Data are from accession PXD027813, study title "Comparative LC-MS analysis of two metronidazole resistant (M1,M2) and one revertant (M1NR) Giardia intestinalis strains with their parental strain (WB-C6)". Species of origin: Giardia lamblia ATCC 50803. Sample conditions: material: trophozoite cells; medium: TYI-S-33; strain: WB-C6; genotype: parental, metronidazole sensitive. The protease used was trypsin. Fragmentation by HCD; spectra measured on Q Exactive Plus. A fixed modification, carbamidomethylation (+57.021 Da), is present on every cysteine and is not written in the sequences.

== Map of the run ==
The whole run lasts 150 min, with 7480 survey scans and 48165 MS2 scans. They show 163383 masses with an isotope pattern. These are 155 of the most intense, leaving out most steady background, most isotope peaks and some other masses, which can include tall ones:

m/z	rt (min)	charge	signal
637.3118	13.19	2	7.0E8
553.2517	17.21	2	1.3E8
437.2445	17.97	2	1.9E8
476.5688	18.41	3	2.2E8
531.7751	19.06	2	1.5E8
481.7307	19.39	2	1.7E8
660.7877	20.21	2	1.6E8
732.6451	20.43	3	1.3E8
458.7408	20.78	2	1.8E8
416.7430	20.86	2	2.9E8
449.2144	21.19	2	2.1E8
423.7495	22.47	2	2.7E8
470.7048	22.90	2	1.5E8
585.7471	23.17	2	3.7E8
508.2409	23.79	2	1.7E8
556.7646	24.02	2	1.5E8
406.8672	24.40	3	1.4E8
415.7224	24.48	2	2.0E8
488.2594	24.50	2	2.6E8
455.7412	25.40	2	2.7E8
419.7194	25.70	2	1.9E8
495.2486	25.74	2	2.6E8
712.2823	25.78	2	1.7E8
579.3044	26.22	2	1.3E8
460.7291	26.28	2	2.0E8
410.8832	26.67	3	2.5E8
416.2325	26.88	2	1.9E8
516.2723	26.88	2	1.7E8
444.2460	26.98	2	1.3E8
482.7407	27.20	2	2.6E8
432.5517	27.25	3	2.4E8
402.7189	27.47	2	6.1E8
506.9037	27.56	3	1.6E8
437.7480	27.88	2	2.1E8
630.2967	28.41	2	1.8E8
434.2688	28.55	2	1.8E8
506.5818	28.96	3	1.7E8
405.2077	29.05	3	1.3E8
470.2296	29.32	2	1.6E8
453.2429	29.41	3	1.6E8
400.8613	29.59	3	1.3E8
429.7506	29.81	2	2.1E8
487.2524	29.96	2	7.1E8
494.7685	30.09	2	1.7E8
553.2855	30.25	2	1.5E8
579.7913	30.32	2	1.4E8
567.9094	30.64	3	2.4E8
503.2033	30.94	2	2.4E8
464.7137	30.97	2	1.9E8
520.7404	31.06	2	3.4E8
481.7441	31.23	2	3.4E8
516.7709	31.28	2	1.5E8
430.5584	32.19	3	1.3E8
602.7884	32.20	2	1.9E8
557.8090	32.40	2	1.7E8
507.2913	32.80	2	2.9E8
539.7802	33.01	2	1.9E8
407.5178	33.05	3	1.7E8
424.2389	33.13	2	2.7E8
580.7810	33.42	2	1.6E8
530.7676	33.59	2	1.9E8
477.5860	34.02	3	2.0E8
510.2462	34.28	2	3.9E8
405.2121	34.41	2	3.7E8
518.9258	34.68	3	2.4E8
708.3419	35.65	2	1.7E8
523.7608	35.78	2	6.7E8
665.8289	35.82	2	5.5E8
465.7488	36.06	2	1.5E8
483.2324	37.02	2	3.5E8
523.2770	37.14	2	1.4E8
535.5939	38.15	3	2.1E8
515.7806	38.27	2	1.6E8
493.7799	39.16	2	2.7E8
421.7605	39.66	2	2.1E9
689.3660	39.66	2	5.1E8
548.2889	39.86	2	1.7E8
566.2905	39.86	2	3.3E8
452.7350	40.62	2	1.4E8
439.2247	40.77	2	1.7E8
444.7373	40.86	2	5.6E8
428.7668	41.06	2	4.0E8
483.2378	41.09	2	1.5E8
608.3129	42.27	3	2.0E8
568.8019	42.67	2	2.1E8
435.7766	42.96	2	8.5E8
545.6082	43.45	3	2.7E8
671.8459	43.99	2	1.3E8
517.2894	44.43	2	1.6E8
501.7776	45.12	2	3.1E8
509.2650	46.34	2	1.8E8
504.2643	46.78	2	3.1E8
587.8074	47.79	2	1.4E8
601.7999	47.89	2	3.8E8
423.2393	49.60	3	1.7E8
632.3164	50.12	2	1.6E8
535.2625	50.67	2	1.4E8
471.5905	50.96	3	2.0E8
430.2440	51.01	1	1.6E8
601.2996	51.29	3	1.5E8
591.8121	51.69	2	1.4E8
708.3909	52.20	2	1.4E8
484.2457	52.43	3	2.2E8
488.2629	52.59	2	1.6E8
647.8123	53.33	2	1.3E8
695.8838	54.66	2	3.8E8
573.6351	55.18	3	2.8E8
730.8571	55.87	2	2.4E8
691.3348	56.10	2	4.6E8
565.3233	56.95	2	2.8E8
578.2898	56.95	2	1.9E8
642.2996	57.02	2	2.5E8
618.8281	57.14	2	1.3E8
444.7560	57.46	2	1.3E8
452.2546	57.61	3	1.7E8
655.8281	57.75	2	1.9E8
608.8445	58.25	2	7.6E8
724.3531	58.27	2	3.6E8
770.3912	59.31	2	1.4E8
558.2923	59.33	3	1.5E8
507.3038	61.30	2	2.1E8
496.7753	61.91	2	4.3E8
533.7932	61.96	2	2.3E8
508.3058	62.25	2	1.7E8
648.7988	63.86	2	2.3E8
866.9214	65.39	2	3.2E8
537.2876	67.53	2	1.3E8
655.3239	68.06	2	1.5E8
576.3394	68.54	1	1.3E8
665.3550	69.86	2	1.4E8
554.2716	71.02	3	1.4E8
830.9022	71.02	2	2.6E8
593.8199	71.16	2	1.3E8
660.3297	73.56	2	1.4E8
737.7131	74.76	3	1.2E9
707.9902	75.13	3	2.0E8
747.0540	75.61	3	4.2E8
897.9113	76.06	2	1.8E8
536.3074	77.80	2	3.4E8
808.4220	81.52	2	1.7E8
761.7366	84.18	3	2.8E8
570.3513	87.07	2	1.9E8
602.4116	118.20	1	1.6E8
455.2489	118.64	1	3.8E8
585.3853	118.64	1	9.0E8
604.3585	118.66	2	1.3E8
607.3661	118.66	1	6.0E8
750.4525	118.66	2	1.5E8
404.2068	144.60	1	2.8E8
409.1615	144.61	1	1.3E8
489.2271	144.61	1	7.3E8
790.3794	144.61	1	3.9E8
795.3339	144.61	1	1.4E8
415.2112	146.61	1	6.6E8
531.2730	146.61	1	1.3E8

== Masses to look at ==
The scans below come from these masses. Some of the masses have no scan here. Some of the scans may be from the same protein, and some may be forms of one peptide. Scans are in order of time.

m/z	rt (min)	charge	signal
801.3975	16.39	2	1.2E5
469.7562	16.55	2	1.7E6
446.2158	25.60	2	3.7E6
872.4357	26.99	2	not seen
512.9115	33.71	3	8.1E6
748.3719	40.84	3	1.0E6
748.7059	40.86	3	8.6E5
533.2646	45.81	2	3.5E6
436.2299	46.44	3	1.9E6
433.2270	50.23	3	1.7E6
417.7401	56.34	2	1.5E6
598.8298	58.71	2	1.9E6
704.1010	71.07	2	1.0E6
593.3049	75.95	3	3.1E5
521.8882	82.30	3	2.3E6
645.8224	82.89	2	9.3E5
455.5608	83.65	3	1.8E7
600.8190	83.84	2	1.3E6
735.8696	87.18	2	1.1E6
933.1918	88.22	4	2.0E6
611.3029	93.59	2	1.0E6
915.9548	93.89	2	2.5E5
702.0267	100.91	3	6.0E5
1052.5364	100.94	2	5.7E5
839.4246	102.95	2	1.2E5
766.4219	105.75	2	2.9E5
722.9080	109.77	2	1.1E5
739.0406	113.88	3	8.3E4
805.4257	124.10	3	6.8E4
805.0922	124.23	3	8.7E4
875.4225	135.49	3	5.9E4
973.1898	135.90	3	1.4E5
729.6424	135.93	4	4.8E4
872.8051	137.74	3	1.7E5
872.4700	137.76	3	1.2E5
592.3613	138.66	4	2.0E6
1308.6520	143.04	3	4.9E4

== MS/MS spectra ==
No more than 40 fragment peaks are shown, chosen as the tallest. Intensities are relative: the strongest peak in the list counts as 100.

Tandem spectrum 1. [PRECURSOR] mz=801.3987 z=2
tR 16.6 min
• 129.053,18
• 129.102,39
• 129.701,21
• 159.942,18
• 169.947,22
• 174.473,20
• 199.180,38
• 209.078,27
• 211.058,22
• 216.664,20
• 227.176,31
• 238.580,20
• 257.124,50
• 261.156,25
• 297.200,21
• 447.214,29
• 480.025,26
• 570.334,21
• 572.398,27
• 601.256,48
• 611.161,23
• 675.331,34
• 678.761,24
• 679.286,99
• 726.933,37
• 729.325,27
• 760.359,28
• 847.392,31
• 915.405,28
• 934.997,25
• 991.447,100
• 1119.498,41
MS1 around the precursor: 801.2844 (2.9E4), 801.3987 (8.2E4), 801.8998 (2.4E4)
Interpreted peaks:
991.447 → y12
257.124 → int(GAQ)
1119.498 → y13
129.102 → y1-H2O
199.180 → a2
847.392 → y10
227.176 → b2
447.214 → y5
760.359 → y9
261.156 → y3
Assignment: LIQQQGSSGGAQGEGGK
Est. probability: 90%
Source protein: Outer-arm dynein beta (E3WCX1)

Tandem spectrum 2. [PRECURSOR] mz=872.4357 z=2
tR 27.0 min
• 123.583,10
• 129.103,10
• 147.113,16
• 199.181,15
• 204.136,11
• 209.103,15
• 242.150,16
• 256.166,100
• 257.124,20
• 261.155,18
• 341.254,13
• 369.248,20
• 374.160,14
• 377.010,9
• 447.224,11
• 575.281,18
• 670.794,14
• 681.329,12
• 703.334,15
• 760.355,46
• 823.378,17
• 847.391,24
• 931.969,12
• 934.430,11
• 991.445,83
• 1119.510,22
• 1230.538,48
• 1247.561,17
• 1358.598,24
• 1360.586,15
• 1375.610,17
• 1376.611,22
Against scan 1, this peptide measures about 142.07 Da heavier. Recurring here: scan 1's y3, y5, y9, y10, y12 and y13. Moved by the same mass: scan 1's b2 to 369.248 (b4 here).
Interpreted peaks:
256.166 → b3
991.445 → y12
1230.538 → y14-NH3
760.355 → y9
847.391 → y10
1358.598 → y15-NH3
1119.510 → y13
1376.611 → y15 M+1
369.248 → b4
257.124 → int(QQ)
575.281 → y6
261.155 → y3
1375.610 → y15
1247.561 → y14
147.113 → y1
242.150 → int(IQ)
703.334 → y8
341.254 → a4
934.430 → y11
447.224 → y5
204.136 → y2
129.103 → y1-H2O
Assignment: AALIQQQGSSGGAQGEGGK
Est. probability: 99%
Source protein: Outer-arm dynein beta (E3WCX1)

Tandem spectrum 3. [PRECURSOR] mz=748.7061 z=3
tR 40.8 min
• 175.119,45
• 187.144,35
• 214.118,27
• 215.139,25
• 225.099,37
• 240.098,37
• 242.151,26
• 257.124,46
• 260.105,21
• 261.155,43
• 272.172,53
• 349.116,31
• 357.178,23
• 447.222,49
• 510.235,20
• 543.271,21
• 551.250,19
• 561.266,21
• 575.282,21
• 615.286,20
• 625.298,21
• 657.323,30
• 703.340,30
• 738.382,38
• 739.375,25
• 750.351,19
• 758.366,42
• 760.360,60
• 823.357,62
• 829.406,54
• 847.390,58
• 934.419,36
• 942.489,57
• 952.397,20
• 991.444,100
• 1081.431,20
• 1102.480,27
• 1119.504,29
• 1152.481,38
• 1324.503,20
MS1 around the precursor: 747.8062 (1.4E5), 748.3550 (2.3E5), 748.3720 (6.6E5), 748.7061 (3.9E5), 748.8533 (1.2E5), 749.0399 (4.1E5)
Interpreted peaks:
991.444 → y12
760.360 → y9
847.390 → y10
447.222 → y5
257.124 → int(QQ)
261.155 → y3
738.382 → b8-NH3
934.419 → y11
703.340 → y8
1119.504 → y13
214.118 → b2
1102.480 → y13-NH3
242.151 → int(IQ)
625.298 → b7-NH3
575.282 → y6
615.286 → y14-H2O++
551.250 → y13-H2O++
Assignment: VNTANAALIQQQGSSGGAQGEGGK as its M+1 isotope
Est. probability: 90%
Source protein: Outer-arm dynein beta (E3WCX1)

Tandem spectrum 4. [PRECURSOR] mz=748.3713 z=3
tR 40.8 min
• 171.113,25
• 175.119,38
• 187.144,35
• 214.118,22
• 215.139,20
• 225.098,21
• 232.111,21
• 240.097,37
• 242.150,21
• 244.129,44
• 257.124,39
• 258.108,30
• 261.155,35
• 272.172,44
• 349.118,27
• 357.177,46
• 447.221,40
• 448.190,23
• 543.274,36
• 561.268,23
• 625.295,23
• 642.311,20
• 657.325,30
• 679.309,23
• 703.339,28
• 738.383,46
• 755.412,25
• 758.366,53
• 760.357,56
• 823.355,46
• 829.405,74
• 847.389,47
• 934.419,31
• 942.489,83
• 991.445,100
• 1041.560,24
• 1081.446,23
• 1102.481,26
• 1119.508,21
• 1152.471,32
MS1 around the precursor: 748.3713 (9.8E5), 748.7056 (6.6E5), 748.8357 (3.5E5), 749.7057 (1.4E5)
Relative to scan 2, the neutral mass is about 499.24 Da heavier. Shared peaks include scan 2's y3, y5, y8, y9, y10, y11, y12 and y13. Moved by the same mass: scan 2's b3 to 755.412 (b8 here).
Interpreted peaks:
991.445 → y12
760.357 → y9
847.389 → y10
738.383 → b8-NH3
244.129 → y3-NH3
447.221 → y5
257.124 → int(QQ)
261.155 → y3
934.419 → y11
703.339 → y8
1102.481 → y13-NH3
755.412 → b8
679.309 → y15-H2O++
625.295 → b7-NH3
214.118 → b2
1119.508 → y13
242.150 → int(IQ)
642.311 → b7
Assignment: VNTANAALIQQQGSSGGAQGEGGK
Est. probability: 90%
Source protein: Outer-arm dynein beta (E3WCX1)

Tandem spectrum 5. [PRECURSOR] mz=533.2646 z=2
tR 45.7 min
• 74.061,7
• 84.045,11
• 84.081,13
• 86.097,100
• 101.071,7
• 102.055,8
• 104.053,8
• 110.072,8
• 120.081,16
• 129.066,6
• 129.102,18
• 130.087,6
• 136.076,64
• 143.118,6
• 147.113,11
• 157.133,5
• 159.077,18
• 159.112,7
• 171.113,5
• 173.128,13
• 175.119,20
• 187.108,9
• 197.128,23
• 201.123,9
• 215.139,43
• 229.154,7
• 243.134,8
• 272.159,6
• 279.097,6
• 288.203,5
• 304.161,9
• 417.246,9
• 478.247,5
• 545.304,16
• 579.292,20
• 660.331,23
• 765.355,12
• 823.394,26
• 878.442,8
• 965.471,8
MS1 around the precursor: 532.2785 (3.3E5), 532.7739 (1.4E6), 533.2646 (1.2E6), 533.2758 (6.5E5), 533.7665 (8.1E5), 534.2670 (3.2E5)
Interpreted peaks:
86.097 → imm. L/I
136.076 → imm. Y
215.139 → a2
823.394 → y6
660.331 → y5
175.119 → y1
545.304 → y4
84.045 → imm. E-H2O
304.161 → y2
417.246 → y3
243.134 → b2
102.055 → a1
101.071 → imm. Q
279.097 → int(YD)
Assignment: EIYDQIER
Est. probability: 99%
Source protein: Outer-arm dynein beta (E3WCX1)

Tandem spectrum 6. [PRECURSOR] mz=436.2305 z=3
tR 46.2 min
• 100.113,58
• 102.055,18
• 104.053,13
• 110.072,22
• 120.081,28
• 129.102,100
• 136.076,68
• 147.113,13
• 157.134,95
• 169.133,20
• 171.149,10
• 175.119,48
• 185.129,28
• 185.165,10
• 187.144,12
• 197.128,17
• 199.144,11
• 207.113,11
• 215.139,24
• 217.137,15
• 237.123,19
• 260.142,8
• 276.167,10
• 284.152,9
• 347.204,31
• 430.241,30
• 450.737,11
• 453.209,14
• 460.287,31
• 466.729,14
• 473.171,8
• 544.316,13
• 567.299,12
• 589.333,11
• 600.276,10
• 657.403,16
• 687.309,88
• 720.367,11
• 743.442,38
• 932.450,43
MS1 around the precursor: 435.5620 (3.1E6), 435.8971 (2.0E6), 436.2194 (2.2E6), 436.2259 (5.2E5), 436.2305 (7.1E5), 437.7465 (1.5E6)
Interpreted peaks:
136.076 → imm. Y
175.119 → y1
430.241 → y4
215.139 → a2
110.072 → imm. H
102.055 → a1
567.299 → y5
450.737 → y8++
207.113 → y4-NH3++
284.152 → y5++
Assignment: ELYGYIHPASR as its M+1 isotope
Est. probability: 50%
Source protein: Outer-arm dynein beta (E3WCX1), if the peptide is right

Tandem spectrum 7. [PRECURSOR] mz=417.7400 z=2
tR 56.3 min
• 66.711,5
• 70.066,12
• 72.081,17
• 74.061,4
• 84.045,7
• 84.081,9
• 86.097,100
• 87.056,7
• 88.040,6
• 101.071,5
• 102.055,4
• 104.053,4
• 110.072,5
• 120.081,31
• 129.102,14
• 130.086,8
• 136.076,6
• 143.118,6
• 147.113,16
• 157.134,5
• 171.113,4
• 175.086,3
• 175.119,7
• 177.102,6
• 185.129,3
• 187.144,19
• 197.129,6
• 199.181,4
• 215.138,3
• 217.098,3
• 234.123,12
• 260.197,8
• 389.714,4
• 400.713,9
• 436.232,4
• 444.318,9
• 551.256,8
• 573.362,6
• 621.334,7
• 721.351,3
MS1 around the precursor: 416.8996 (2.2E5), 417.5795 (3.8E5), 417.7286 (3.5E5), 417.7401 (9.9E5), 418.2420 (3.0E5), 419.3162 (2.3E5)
Interpreted peaks:
86.097 → imm. L/I
120.081 → imm. F
147.113 → y1
129.102 → y1-H2O
234.123 → a2
444.318 → y4
84.081 → imm. K-NH3
260.197 → y2
130.086 → y1-NH3
87.056 → a1
84.045 → imm. E-H2O
573.362 → y5
157.134 → int(AL-CO)
102.055 → imm. E
185.129 → int(AL)
Assignment: NFEALIK
Est. probability: 95%
Source protein: Outer-arm dynein beta (E3WCX1)

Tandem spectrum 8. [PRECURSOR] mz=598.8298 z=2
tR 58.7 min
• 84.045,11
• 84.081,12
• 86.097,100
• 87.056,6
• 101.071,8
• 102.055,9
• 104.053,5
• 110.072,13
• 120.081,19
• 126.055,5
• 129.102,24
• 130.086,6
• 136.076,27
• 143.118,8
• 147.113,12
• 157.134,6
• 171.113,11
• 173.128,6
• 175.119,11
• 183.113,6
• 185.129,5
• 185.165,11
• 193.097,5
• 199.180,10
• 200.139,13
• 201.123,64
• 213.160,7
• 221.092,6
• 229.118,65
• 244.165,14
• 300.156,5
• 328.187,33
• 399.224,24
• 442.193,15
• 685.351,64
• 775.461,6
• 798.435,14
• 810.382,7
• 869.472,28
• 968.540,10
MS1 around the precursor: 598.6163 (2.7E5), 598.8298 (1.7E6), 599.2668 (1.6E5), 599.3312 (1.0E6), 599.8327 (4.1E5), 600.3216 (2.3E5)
Interpreted peaks:
86.097 → imm. L/I
229.118 → b2
201.123 → a2
685.351 → y6
328.187 → b3
869.472 → y8
399.224 → b4
129.102 → y1-H2O
442.193 → int(PNTE)
244.165 → y2
798.435 → y7
84.081 → imm. K-NH3
147.113 → y1
84.045 → imm. E-H2O
171.113 → int(VA)
185.165 → int(LV-CO)
968.540 → y9
102.055 → imm. E
143.118 → int(VA-CO)
213.160 → int(LV)
130.086 → y1-NH3
157.134 → int(AI-CO)
87.056 → imm. N
185.129 → int(AI)
Assignment: DLVAIPNTEPK
Est. probability: 99%
Source protein: Outer-arm dynein beta (E3WCX1)

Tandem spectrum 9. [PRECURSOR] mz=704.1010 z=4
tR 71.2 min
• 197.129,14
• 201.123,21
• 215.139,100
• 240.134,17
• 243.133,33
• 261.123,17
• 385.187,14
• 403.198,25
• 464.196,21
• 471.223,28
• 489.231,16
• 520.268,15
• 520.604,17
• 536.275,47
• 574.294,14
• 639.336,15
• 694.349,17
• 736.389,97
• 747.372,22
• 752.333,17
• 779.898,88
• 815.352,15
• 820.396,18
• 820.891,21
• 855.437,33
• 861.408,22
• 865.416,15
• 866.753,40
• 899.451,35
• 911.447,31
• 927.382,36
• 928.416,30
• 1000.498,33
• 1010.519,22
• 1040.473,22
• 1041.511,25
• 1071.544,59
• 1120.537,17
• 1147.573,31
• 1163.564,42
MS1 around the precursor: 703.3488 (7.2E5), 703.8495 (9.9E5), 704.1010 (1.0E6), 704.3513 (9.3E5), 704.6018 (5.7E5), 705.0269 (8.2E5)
Interpreted peaks:
215.139 → b2
779.898 → y13++
866.753 → y22+++
911.447 → y7
1147.573 → y9
471.223 → b8++
1010.519 → y8
520.604 → y13+++ M+1
520.268 → y13+++
197.129 → b2-H2O
574.294 → y9++
Assignment: LTPYVHDDEALPSQVHVETIETYR as its M+1 isotope
Est. probability: 90%
Source protein: Outer-arm dynein beta (E3WCX1)

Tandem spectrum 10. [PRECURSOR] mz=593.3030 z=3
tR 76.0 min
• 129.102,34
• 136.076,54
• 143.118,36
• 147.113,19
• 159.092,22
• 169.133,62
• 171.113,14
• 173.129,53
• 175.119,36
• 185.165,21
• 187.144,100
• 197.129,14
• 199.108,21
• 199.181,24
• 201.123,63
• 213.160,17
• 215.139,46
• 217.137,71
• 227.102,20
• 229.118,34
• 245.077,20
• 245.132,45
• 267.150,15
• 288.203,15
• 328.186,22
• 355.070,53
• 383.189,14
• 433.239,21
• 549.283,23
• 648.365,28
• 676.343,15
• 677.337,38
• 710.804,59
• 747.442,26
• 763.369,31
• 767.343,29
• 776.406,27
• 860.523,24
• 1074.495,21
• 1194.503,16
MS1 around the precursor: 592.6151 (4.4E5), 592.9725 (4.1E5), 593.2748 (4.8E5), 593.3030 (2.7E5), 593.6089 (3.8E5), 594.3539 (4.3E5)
Interpreted peaks:
201.123 → b2
173.129 → a2
677.337 → y5
175.119 → y1
776.406 → y6
549.283 → y4
Assignment: TVTPVADMSVVQTICR as its M+1 isotope
Est. probability: 80%
Source protein: Outer-arm dynein beta (E3WCX1), if the peptide is right

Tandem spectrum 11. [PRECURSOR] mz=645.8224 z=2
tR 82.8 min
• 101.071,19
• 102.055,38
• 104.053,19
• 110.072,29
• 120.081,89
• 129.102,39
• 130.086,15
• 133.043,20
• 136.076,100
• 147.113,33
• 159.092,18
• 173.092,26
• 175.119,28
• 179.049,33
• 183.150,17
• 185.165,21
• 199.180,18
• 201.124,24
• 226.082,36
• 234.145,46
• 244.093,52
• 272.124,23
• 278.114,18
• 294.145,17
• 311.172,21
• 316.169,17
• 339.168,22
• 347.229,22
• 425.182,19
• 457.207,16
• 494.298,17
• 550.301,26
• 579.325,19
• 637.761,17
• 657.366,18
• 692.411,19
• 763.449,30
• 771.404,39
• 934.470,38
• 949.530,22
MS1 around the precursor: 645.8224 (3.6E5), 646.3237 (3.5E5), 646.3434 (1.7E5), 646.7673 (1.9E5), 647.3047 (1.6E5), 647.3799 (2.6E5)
Interpreted peaks:
136.076 → imm. Y
120.081 → imm. F
244.093 → b2
234.145 → y2
129.102 → y1-H2O
771.404 → y6
934.470 → y7
102.055 → a1
226.082 → b2-H2O
147.113 → y1
201.124 → int(IS)
347.229 → y3
339.168 → b3-H2O
425.182 → int(NYF)
278.114 → int(YN)
657.366 → y5
494.298 → y4
130.086 → y1-NH3
Assignment: ENLYNYFISK
Est. probability: 99%
Source protein: Outer-arm dynein beta (E3WCX1)

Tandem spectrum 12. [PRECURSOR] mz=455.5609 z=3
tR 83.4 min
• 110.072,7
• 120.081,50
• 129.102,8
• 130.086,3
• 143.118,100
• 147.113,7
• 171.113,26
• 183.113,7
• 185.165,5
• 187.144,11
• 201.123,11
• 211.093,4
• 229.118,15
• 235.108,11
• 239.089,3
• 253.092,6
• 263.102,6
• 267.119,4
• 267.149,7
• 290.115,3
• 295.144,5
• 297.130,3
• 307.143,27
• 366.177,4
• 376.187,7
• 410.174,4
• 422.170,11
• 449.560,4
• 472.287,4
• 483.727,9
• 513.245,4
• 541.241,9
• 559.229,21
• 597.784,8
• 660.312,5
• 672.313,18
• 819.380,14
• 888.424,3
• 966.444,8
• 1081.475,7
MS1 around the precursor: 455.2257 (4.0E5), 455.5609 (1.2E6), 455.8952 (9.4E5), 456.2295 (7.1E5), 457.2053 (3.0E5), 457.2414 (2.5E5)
Interpreted peaks: -
Assignment: not identified

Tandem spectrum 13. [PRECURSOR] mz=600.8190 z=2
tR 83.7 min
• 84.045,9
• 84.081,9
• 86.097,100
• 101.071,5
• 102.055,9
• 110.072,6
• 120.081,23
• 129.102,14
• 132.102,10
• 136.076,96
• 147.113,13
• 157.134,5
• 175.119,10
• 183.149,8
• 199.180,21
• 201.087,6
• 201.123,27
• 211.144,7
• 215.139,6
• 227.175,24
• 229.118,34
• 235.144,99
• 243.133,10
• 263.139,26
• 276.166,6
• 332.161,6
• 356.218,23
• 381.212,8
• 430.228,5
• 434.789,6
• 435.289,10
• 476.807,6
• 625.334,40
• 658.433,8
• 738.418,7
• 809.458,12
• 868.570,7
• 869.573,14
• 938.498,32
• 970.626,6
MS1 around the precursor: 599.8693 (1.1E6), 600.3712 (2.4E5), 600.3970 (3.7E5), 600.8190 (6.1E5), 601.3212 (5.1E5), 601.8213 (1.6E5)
Interpreted peaks:
86.097 → imm. L/I
235.144 → a2
136.076 → imm. Y
625.334 → y5
229.118 → int(VE)
938.498 → y8
201.123 → int(VE-CO)
263.139 → b2
120.081 → imm. F
129.102 → y1-H2O
147.113 → y1
809.458 → y7
84.081 → imm. K-NH3
84.045 → imm. E-H2O
102.055 → imm. E
183.149 → int(LP-CO)
381.212 → y3
211.144 → int(LP)
738.418 → y6
201.087 → int(EA)
332.161 → int(PFS)
Assignment: YVEALPFSFK
Est. probability: 99%
Source protein: Outer-arm dynein beta (E3WCX1)

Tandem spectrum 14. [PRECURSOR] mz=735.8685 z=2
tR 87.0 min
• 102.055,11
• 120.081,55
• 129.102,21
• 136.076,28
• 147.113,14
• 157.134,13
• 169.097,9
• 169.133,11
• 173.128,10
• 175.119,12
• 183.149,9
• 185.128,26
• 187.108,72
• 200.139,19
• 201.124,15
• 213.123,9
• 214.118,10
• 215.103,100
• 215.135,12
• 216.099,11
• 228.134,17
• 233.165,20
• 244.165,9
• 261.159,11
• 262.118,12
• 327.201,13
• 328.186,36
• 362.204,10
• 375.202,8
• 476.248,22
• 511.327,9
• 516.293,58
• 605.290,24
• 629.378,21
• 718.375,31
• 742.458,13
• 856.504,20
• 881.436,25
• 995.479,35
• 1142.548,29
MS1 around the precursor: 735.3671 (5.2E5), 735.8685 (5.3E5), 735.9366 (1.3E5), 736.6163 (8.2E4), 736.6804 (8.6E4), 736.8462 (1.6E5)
Interpreted peaks:
215.103 → b2
187.108 → a2
120.081 → imm. F
328.186 → b3
995.479 → y8
718.375 → y6
1142.548 → y9
136.076 → imm. Y
881.436 → y7
605.290 → y5
476.248 → y4
129.102 → y1-H2O
233.165 → int(LF-CO)
147.113 → y1
262.118 → int(FN)
102.055 → imm. E
216.099 → int(NT)
261.159 → int(LF)
362.204 → y3
375.202 → int(LFN)
Assignment: DVLFNYLENNTK as its M+1 isotope
Est. probability: 99%
Source protein: Outer-arm dynein beta (E3WCX1)

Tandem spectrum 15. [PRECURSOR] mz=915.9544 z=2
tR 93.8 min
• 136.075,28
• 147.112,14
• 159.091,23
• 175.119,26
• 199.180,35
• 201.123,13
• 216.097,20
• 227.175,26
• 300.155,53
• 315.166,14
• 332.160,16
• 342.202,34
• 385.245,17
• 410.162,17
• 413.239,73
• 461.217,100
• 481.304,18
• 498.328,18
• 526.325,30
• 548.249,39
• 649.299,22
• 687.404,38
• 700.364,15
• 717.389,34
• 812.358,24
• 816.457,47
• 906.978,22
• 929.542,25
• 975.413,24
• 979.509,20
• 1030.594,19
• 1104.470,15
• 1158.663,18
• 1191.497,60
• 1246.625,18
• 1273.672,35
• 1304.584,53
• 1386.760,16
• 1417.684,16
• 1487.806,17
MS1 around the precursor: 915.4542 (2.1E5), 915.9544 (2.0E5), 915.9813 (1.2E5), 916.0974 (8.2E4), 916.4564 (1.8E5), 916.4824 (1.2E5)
Interpreted peaks:
461.217 → y4
413.239 → b4
1191.497 → y10
300.155 → int(LDA)
1304.584 → y11
548.249 → y5
199.180 → a2
342.202 → b3
526.325 → b5
136.075 → imm. Y
227.175 → b2
812.358 → y7
975.413 → y8
649.299 → y6
498.328 → a5
385.245 → a4
1104.470 → y9
147.112 → y1
201.123 → int(LS)
Assignment: LLDALLSEYYTSPGCK as its M+1 isotope
Est. probability: 99%
Source protein: Outer-arm dynein beta (E3WCX1)

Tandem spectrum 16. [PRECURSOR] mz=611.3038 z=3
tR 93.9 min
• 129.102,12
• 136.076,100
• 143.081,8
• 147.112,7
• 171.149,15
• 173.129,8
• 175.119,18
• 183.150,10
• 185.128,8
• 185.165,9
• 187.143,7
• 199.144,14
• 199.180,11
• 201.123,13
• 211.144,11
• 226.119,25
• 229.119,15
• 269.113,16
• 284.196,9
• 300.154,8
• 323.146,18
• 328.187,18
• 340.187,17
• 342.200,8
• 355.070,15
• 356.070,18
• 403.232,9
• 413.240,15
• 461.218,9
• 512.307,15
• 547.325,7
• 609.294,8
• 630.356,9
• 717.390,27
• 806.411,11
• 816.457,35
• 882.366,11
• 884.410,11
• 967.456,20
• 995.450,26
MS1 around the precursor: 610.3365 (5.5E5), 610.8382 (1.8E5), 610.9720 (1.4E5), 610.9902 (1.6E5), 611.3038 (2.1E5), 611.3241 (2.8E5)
Interpreted peaks:
136.076 → imm. Y
413.240 → b4
129.102 → y1-H2O
199.180 → a2
461.218 → y4
300.154 → int(LDA)
342.200 → b3
147.112 → y1
Assignment: LLDALLSEYYTSPGCK as its M+2 isotope
Est. probability: 50%
Source protein: Outer-arm dynein beta (E3WCX1), if the peptide is right

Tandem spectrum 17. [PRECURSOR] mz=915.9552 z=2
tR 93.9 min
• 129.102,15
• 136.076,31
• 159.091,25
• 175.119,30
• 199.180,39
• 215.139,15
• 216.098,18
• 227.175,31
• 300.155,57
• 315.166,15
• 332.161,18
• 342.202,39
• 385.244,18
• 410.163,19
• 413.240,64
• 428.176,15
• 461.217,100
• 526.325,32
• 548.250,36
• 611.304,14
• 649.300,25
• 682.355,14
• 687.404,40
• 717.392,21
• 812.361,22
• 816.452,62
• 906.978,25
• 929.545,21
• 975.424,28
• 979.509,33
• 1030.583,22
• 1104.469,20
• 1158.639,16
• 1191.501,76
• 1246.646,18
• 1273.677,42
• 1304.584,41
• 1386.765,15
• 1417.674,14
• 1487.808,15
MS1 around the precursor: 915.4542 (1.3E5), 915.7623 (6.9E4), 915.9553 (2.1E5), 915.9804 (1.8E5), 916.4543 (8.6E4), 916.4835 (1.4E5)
Interpreted peaks:
461.217 → y4
1191.501 → y10
413.240 → b4
300.155 → int(LDA)
1304.584 → y11
342.202 → b3
199.180 → a2
548.250 → y5
526.325 → b5
136.076 → imm. Y
227.175 → b2
975.424 → y8
649.300 → y6
812.361 → y7
1104.469 → y9
385.244 → a4
129.102 → y1-H2O
1417.674 → y12
Assignment: LLDALLSEYYTSPGCK as its M+1 isotope
Est. probability: 99%
Source protein: Outer-arm dynein beta (E3WCX1)

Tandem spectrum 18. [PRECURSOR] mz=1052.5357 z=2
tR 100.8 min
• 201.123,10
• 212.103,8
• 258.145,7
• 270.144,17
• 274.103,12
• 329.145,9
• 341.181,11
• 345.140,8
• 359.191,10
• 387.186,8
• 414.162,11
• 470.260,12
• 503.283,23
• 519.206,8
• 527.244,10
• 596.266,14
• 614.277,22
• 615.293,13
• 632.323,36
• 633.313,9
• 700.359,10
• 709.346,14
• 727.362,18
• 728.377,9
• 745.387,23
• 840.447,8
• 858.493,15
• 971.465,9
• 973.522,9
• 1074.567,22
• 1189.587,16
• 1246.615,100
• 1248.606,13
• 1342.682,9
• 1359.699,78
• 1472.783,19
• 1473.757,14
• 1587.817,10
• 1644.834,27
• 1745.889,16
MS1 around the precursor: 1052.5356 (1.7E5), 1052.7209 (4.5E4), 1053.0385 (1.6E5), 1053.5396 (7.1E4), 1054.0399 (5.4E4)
Interpreted peaks:
1246.615 → y11
1359.699 → y12
632.323 → y5
1644.834 → y15
503.283 → y4
614.277 → b7-H2O
1074.567 → y9
1472.783 → y13
727.362 → b8-H2O
270.144 → b3-H2O
1189.587 → y10
1745.889 → y16
858.493 → y7
615.293 → y5-NH3
470.260 → int(LIEN)
274.103 → int(TGD)
341.181 → b4-H2O
1587.817 → y14
201.123 → b2
359.191 → b4
728.377 → y6-NH3
1342.682 → y12-NH3
973.522 → y8
345.140 → int(ATGD)
840.447 → b9-H2O
387.186 → int(TGDI)
258.145 → y2-H2O
Assignment: LSSATGDILGDTDLIENLEK
Est. probability: 99%
Source protein: Outer-arm dynein beta (E3WCX1)

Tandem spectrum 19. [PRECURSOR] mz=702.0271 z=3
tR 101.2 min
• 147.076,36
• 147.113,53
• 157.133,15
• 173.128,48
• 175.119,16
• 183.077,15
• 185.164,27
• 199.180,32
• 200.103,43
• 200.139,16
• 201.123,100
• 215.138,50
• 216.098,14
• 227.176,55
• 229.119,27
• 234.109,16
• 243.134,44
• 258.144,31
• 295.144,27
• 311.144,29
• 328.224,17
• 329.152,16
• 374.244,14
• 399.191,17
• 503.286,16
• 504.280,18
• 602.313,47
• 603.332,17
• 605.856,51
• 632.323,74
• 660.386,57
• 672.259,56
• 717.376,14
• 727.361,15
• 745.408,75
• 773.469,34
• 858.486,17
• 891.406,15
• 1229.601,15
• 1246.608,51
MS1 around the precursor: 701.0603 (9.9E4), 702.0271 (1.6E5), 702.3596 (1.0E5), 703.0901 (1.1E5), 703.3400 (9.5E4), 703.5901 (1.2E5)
The same neutral mass as scan 18, in a different charge state and at about the same time. Shared peaks include scan 18's b2, y4, y5, y7 and y11.
Interpreted peaks:
201.123 → b2
745.408 → y6
632.323 → y5
147.113 → y1
1246.608 → y11
173.128 → a2
258.144 → y2-H2O
858.486 → y7
503.286 → y4
727.361 → b8-H2O
1229.601 → y11-NH3
Assignment: LSSATGDILGDTDLIENLEK
Est. probability: 90%
Source protein: Outer-arm dynein beta (E3WCX1)

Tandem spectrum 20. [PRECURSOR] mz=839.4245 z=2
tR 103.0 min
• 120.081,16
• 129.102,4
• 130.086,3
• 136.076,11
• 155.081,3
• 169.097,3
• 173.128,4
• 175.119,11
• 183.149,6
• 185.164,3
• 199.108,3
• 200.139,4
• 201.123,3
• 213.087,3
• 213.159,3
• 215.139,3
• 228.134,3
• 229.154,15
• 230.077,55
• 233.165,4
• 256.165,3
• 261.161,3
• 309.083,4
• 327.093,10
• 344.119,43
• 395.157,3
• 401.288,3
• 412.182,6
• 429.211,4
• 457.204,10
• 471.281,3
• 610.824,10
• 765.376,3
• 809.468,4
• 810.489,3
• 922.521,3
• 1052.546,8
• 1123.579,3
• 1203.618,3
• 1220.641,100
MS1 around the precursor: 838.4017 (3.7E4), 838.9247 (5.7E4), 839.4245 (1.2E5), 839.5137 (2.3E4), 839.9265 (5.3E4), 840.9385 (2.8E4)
Interpreted peaks:
1220.641 → y10
230.077 → b2
344.119 → b3
120.081 → imm. F
175.119 → y1
610.824 → y10++
457.204 → b4
327.093 → b3-NH3
1052.546 → y8
412.182 → int(PANE)
429.211 → a4
200.139 → int(NL-CO)
809.468 → y6
233.165 → int(FL-CO)
169.097 → int(PA)
401.288 → y3
1203.618 → y10-NH3
1123.579 → y9
261.161 → int(FL)
228.134 → int(NL)
Assignment: DNNLPANEFNFLLR as its M+1 isotope
Est. probability: 99%
Source protein: Outer-arm dynein beta (E3WCX1)

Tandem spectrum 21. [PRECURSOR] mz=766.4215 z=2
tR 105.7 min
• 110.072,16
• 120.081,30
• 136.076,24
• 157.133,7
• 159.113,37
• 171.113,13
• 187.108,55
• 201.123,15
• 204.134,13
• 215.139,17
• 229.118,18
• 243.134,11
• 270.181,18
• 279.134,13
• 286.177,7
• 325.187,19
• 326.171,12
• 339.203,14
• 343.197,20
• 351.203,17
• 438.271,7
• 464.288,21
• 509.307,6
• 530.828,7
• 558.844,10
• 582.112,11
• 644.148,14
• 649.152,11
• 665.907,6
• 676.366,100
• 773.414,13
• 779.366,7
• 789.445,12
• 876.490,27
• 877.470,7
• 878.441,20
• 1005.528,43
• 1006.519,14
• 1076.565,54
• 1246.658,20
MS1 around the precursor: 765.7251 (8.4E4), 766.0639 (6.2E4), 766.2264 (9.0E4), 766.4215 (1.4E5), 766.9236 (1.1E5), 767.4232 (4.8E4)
Interpreted peaks:
676.366 → y6
187.108 → b2
1076.565 → y10
1005.528 → y9
159.113 → a2
120.081 → imm. F
876.490 → y8
464.288 → y4
1246.658 → y12
343.197 → b4
325.187 → b4-H2O
229.118 → int(DI)
270.181 → int(VGL)
351.203 → y3
201.123 → int(SI)
171.113 → int(GL)
204.134 → y2
789.445 → y7
326.171 → int(IPD)
438.271 → b5-H2O
286.177 → b3
509.307 → b6-H2O
Assignment: SVVGLAESIPDIFGK
Est. probability: 99%
Source protein: Outer-arm dynein beta (E3WCX1)

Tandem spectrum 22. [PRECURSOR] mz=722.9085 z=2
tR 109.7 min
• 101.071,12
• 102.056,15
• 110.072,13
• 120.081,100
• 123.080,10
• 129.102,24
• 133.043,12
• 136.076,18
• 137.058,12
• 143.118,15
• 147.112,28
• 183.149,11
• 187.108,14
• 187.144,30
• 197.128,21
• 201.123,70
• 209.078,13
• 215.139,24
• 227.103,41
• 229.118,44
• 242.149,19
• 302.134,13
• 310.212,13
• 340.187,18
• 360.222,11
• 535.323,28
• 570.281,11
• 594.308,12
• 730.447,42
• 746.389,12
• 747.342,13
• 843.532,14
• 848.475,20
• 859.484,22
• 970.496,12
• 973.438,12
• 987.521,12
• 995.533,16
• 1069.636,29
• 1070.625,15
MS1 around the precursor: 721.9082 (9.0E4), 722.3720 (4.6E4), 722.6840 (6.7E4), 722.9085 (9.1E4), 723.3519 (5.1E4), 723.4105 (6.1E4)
Interpreted peaks:
120.081 → imm. F
201.123 → a2
229.118 → b2
730.447 → y6
227.103 → int(PE)
1069.636 → y9
535.323 → y9++
147.112 → y1
129.102 → y1-H2O
136.076 → imm. Y
340.187 → int(PEL)
102.056 → imm. E
843.532 → y7
Assignment: DLFPELPPIYLK
Est. probability: 90%
Source protein: Outer-arm dynein beta (E3WCX1)

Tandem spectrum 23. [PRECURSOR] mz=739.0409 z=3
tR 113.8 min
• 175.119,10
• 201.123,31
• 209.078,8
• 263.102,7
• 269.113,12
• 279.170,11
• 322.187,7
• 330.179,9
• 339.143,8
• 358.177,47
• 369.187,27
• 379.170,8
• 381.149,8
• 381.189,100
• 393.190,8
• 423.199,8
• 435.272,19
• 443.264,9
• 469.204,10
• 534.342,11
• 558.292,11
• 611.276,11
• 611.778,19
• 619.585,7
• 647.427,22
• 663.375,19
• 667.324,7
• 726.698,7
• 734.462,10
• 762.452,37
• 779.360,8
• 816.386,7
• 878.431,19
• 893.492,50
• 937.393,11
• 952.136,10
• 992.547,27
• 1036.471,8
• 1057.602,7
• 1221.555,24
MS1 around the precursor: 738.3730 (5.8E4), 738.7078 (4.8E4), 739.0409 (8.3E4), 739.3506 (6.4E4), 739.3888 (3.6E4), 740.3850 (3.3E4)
Interpreted peaks:
893.492 → y7
762.452 → y6
1221.555 → b11
647.427 → y5
611.778 → b11++ M+1
435.272 → y3
937.393 → b8
534.342 → y4
611.276 → b11++
469.204 → b8++
175.119 → y1
1036.471 → b9
322.187 → y2
Assignment: DALEQHNEVNAVMDLVLFR as its M+2 isotope
Est. probability: 99%
Source protein: Outer-arm dynein beta (E3WCX1)

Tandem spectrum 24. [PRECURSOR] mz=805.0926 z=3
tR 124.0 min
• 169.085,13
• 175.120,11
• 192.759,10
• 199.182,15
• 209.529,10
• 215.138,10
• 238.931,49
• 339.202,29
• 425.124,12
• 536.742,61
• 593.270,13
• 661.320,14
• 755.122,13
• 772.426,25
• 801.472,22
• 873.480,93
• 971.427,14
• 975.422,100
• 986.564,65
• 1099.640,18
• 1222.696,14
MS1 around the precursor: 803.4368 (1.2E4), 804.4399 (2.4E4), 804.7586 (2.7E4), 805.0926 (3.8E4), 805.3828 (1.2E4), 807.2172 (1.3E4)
Interpreted peaks:
975.422 → b8
873.480 → y8
986.564 → y9
339.202 → int(PLQ)
772.426 → y7
1099.640 → y10
175.120 → y1
215.138 → int(LT)
Assignment: IPMQENFDPLQLLTNDALIAR as its M+1 isotope
Est. probability: 90%
Source protein: Outer-arm dynein beta (E3WCX1)

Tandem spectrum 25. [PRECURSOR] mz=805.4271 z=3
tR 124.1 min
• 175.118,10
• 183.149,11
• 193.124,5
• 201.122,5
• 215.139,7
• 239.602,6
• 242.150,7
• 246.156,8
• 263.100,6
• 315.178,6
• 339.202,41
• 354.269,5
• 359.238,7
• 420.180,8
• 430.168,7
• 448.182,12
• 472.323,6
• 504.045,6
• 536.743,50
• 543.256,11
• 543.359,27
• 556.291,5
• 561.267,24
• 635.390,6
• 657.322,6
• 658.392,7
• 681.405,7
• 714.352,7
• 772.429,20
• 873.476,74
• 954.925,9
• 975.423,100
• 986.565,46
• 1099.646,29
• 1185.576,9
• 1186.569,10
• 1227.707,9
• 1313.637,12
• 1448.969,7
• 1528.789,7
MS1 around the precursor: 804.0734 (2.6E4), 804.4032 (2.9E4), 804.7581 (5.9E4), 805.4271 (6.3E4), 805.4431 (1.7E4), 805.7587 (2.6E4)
Interpreted peaks:
975.423 → b8
873.476 → y8
986.565 → y9
339.202 → int(PLQ)
1099.646 → y10
543.359 → y5
772.429 → y7
1313.637 → b11
183.149 → a2
1186.569 → b10 M+1
175.118 → y1
1227.707 → y11
1185.576 → b10
246.156 → y2
658.392 → y6
215.139 → int(LT)
242.150 → int(LQ)
359.238 → y3
472.323 → y4
263.100 → int(FD)
Assignment: IPMQENFDPLQLLTNDALIAR as its M+2 isotope
Est. probability: 98%
Source protein: Outer-arm dynein beta (E3WCX1)

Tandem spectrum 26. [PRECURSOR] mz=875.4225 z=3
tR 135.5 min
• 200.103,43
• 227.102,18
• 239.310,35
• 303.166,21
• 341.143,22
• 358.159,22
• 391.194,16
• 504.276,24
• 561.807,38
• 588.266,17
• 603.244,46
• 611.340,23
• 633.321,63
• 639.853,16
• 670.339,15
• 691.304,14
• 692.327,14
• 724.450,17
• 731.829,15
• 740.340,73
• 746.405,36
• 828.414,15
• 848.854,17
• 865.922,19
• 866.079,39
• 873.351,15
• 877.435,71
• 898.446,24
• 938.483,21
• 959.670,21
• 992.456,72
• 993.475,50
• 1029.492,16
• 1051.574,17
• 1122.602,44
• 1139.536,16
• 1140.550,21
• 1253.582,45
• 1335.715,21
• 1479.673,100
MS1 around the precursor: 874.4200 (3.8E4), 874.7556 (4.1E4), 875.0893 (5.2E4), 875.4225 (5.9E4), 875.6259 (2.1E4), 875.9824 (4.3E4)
Interpreted peaks:
1479.673 → y12
740.340 → y12++
992.456 → y8
877.435 → y7
633.321 → y5
603.244 → int(PENFD)
1253.582 → y10
200.103 → b2
746.405 → y6
504.276 → y4
898.446 → b8
341.143 → int(PEN)
358.159 → int(LED)
227.102 → int(PE)
1029.492 → b9
1139.536 → y9
391.194 → y3
731.829 → y12-NH3++
670.339 → b6
Assignment: AQLEDILDMLPENFDMLEITDR as its M+3 isotope
Est. probability: 99%
Source protein: Outer-arm dynein beta (E3WCX1)

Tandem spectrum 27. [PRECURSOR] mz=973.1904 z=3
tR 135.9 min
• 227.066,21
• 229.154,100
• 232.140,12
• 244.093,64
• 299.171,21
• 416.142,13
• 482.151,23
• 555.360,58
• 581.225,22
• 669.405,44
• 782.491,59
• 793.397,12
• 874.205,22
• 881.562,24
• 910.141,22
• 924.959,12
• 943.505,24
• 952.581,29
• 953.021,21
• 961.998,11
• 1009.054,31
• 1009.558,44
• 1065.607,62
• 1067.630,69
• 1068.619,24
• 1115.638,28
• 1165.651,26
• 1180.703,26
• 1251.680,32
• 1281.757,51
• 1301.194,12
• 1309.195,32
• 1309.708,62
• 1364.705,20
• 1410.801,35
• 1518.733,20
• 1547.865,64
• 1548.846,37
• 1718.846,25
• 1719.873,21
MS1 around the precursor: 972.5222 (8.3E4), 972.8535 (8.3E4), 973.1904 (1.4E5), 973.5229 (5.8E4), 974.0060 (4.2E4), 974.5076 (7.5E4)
Interpreted peaks:
1067.630 → y10
1547.865 → y14
244.093 → int(QD)
1065.607 → y19++
782.491 → y7
555.360 → y5
1281.757 → y12
669.405 → y6
1009.558 → y18++ M+1
1410.801 → y13
1251.680 → y23++
1309.195 → y24++
1009.054 → y18++
952.581 → y9
1180.703 → y11
1165.651 → y21++
1718.846 → b16-NH3
943.505 → y17-H2O++
881.562 → y8
299.171 → b3
1364.705 → y25-NH3++
416.142 → int(QDGD)
232.140 → y2
924.959 → b17++
Assignment: AVQDGDTVIIENIHETIDAVLNPLLGR as its M+2 isotope
Est. probability: 99%
Source protein: Outer-arm dynein beta (E3WCX1)

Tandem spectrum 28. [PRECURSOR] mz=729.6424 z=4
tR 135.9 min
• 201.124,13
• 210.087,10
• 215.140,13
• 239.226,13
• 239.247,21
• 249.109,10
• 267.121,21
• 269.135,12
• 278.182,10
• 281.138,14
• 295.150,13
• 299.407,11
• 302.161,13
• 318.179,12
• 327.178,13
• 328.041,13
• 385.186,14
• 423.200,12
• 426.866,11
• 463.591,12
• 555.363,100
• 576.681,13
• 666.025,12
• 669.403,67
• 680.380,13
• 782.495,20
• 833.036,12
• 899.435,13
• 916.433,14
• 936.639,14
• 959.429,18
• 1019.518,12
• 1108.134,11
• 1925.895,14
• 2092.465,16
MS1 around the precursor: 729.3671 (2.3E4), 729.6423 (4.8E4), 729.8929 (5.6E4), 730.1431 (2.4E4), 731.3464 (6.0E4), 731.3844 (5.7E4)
Interpreted peaks:
555.363 → y5
669.403 → y6
782.495 → y7
899.435 → b9
278.182 → y5++
Assignment: AVQDGDTVIIENIHETIDAVLNPLLGR
Est. probability: 60%
Source protein: Outer-arm dynein beta (E3WCX1), if the peptide is right

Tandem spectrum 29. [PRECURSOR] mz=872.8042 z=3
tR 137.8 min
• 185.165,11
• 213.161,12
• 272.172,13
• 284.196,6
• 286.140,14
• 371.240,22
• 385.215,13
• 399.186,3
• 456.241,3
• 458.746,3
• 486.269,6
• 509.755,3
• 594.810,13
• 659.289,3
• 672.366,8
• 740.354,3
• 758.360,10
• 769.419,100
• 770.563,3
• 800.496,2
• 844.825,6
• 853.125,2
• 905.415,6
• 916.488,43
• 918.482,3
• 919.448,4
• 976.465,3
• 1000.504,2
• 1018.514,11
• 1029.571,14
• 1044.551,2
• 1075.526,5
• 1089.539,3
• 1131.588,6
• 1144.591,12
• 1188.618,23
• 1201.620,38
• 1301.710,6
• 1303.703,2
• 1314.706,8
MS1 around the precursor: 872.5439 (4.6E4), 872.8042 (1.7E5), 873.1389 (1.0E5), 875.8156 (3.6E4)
Interpreted peaks:
769.419 → y7
916.488 → y8
1201.620 → y11
1188.618 → b11
371.240 → y3
286.140 → int(IGD)
1029.571 → y9
272.172 → y2
385.215 → y7++
1144.591 → y10
213.161 → b2
185.165 → a2
1018.514 → b9
758.360 → b7
672.366 → y6
1314.706 → y12
486.269 → y4
1301.710 → b12
284.196 → b3
1131.588 → b10
740.354 → b7-H2O
458.746 → y8++
399.186 → int(PSVD)
1000.504 → b9-H2O
Assignment: IVAEDTEIFLGLIGDLFPSVDVPR as its M+1 isotope
Est. probability: 99%
Source protein: Outer-arm dynein beta (E3WCX1)

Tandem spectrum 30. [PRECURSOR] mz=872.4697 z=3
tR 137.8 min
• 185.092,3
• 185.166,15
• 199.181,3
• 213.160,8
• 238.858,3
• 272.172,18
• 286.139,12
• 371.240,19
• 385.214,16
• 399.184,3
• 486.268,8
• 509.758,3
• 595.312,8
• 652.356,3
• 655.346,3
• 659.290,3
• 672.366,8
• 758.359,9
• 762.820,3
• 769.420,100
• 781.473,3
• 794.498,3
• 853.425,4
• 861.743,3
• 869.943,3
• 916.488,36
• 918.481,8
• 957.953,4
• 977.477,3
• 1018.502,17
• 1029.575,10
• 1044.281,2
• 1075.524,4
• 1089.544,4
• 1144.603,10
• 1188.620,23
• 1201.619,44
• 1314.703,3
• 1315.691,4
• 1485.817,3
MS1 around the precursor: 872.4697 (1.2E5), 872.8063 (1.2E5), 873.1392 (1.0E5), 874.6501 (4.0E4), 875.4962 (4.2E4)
Interpreted peaks:
769.420 → y7
1201.619 → y11
916.488 → y8
1188.620 → b11
371.240 → y3
272.172 → y2
1018.502 → b9
385.214 → y7++
185.166 → a2
286.139 → int(IGD)
1144.603 → y10
1029.575 → y9
758.359 → b7
486.268 → y4
213.160 → b2
672.366 → y6
595.312 → int(PSVDVP)
853.425 → b8-H2O
1314.703 → y12
185.092 → int(PS)
399.184 → int(PSVD)
655.346 → y6-NH3
Assignment: IVAEDTEIFLGLIGDLFPSVDVPR
Est. probability: 99%
Source protein: Outer-arm dynein beta (E3WCX1)

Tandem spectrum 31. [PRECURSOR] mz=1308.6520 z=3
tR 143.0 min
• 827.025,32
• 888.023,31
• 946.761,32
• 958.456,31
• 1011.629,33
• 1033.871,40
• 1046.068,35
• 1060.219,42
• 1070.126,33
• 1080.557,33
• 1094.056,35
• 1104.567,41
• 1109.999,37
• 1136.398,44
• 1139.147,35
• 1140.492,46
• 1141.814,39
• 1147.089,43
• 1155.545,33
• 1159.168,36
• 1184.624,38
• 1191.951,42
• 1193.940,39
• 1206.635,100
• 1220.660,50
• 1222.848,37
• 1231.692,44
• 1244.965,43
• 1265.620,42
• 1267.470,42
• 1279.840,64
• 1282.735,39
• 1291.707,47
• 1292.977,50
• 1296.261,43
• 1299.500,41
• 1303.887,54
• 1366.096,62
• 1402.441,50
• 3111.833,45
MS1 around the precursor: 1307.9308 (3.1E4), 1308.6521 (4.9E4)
Interpreted peaks: -
Assignment: no reliable match

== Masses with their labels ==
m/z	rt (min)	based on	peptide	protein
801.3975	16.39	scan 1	LIQQQGSSGGAQGEGGK	Outer-arm dynein beta (E3WCX1)
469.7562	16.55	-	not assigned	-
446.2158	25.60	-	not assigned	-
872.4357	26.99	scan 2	AALIQQQGSSGGAQGEGGK	Outer-arm dynein beta (E3WCX1)
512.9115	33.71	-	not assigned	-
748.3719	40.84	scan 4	VNTANAALIQQQGSSGGAQGEGGK	Outer-arm dynein beta (E3WCX1)
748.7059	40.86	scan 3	VNTANAALIQQQGSSGGAQGEGGK as its M+1 isotope	Outer-arm dynein beta (E3WCX1)
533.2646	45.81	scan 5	EIYDQIER	Outer-arm dynein beta (E3WCX1)
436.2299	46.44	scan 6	ELYGYIHPASR as its M+1 isotope (only a guess)	Outer-arm dynein beta (E3WCX1), if the peptide is right
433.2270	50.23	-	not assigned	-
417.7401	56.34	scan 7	NFEALIK	Outer-arm dynein beta (E3WCX1)
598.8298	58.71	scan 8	DLVAIPNTEPK	Outer-arm dynein beta (E3WCX1)
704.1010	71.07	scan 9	LTPYVHDDEALPSQVHVETIETYR as its M+1 isotope	Outer-arm dynein beta (E3WCX1)
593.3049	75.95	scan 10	TVTPVADMSVVQTICR as its M+1 isotope (uncertain)	Outer-arm dynein beta (E3WCX1), if the peptide is right
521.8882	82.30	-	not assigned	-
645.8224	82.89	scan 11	ENLYNYFISK	Outer-arm dynein beta (E3WCX1)
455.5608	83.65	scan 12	not assigned	-
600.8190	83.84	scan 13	YVEALPFSFK	Outer-arm dynein beta (E3WCX1)
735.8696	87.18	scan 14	DVLFNYLENNTK as its M+1 isotope	Outer-arm dynein beta (E3WCX1)
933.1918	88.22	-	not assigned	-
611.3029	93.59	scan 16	LLDALLSEYYTSPGCK as its M+2 isotope (uncertain)	Outer-arm dynein beta (E3WCX1), if the peptide is right
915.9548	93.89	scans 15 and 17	LLDALLSEYYTSPGCK as its M+1 isotope	Outer-arm dynein beta (E3WCX1)
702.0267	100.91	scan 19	LSSATGDILGDTDLIENLEK	Outer-arm dynein beta (E3WCX1)
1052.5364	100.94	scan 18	LSSATGDILGDTDLIENLEK	Outer-arm dynein beta (E3WCX1)
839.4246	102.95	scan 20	DNNLPANEFNFLLR as its M+1 isotope	Outer-arm dynein beta (E3WCX1)
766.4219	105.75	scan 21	SVVGLAESIPDIFGK	Outer-arm dynein beta (E3WCX1)
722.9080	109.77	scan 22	DLFPELPPIYLK	Outer-arm dynein beta (E3WCX1)
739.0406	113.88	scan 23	DALEQHNEVNAVMDLVLFR as its M+2 isotope	Outer-arm dynein beta (E3WCX1)
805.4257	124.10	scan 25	IPMQENFDPLQLLTNDALIAR as its M+2 isotope	Outer-arm dynein beta (E3WCX1)
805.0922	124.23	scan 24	IPMQENFDPLQLLTNDALIAR as its M+1 isotope	Outer-arm dynein beta (E3WCX1)
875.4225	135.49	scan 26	AQLEDILDMLPENFDMLEITDR as its M+3 isotope	Outer-arm dynein beta (E3WCX1)
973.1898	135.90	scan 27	AVQDGDTVIIENIHETIDAVLNPLLGR as its M+2 isotope	Outer-arm dynein beta (E3WCX1)
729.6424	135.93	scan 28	AVQDGDTVIIENIHETIDAVLNPLLGR (uncertain)	Outer-arm dynein beta (E3WCX1), if the peptide is right
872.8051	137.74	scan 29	IVAEDTEIFLGLIGDLFPSVDVPR as its M+1 isotope	Outer-arm dynein beta (E3WCX1)
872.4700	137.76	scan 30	IVAEDTEIFLGLIGDLFPSVDVPR	Outer-arm dynein beta (E3WCX1)
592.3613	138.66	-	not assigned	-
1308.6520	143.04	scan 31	not assigned	-

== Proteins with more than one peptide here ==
- Scans 1, 2, 3, 4, 5, 7, 8, 9, 11, 13, 14, 15, 17, 18, 19, 20, 21, 22, 23, 24, 25, 26, 27, 29 and 30: 20 peptides of Outer-arm dynein beta (E3WCX1). These scans cover residues 29-52, 57-63, 159-169, 298-337, 417-440, 803-821, 953-962, 1078-1085, 1431-1451, 1572-1598, 1700-1719, 1839-1852, 1874-1888, 1954-1963, 2165-2176, 2300-2321 and 2499-2510 of its 2565 residues. Scans 6, 10, 16 and 28 may belong here too.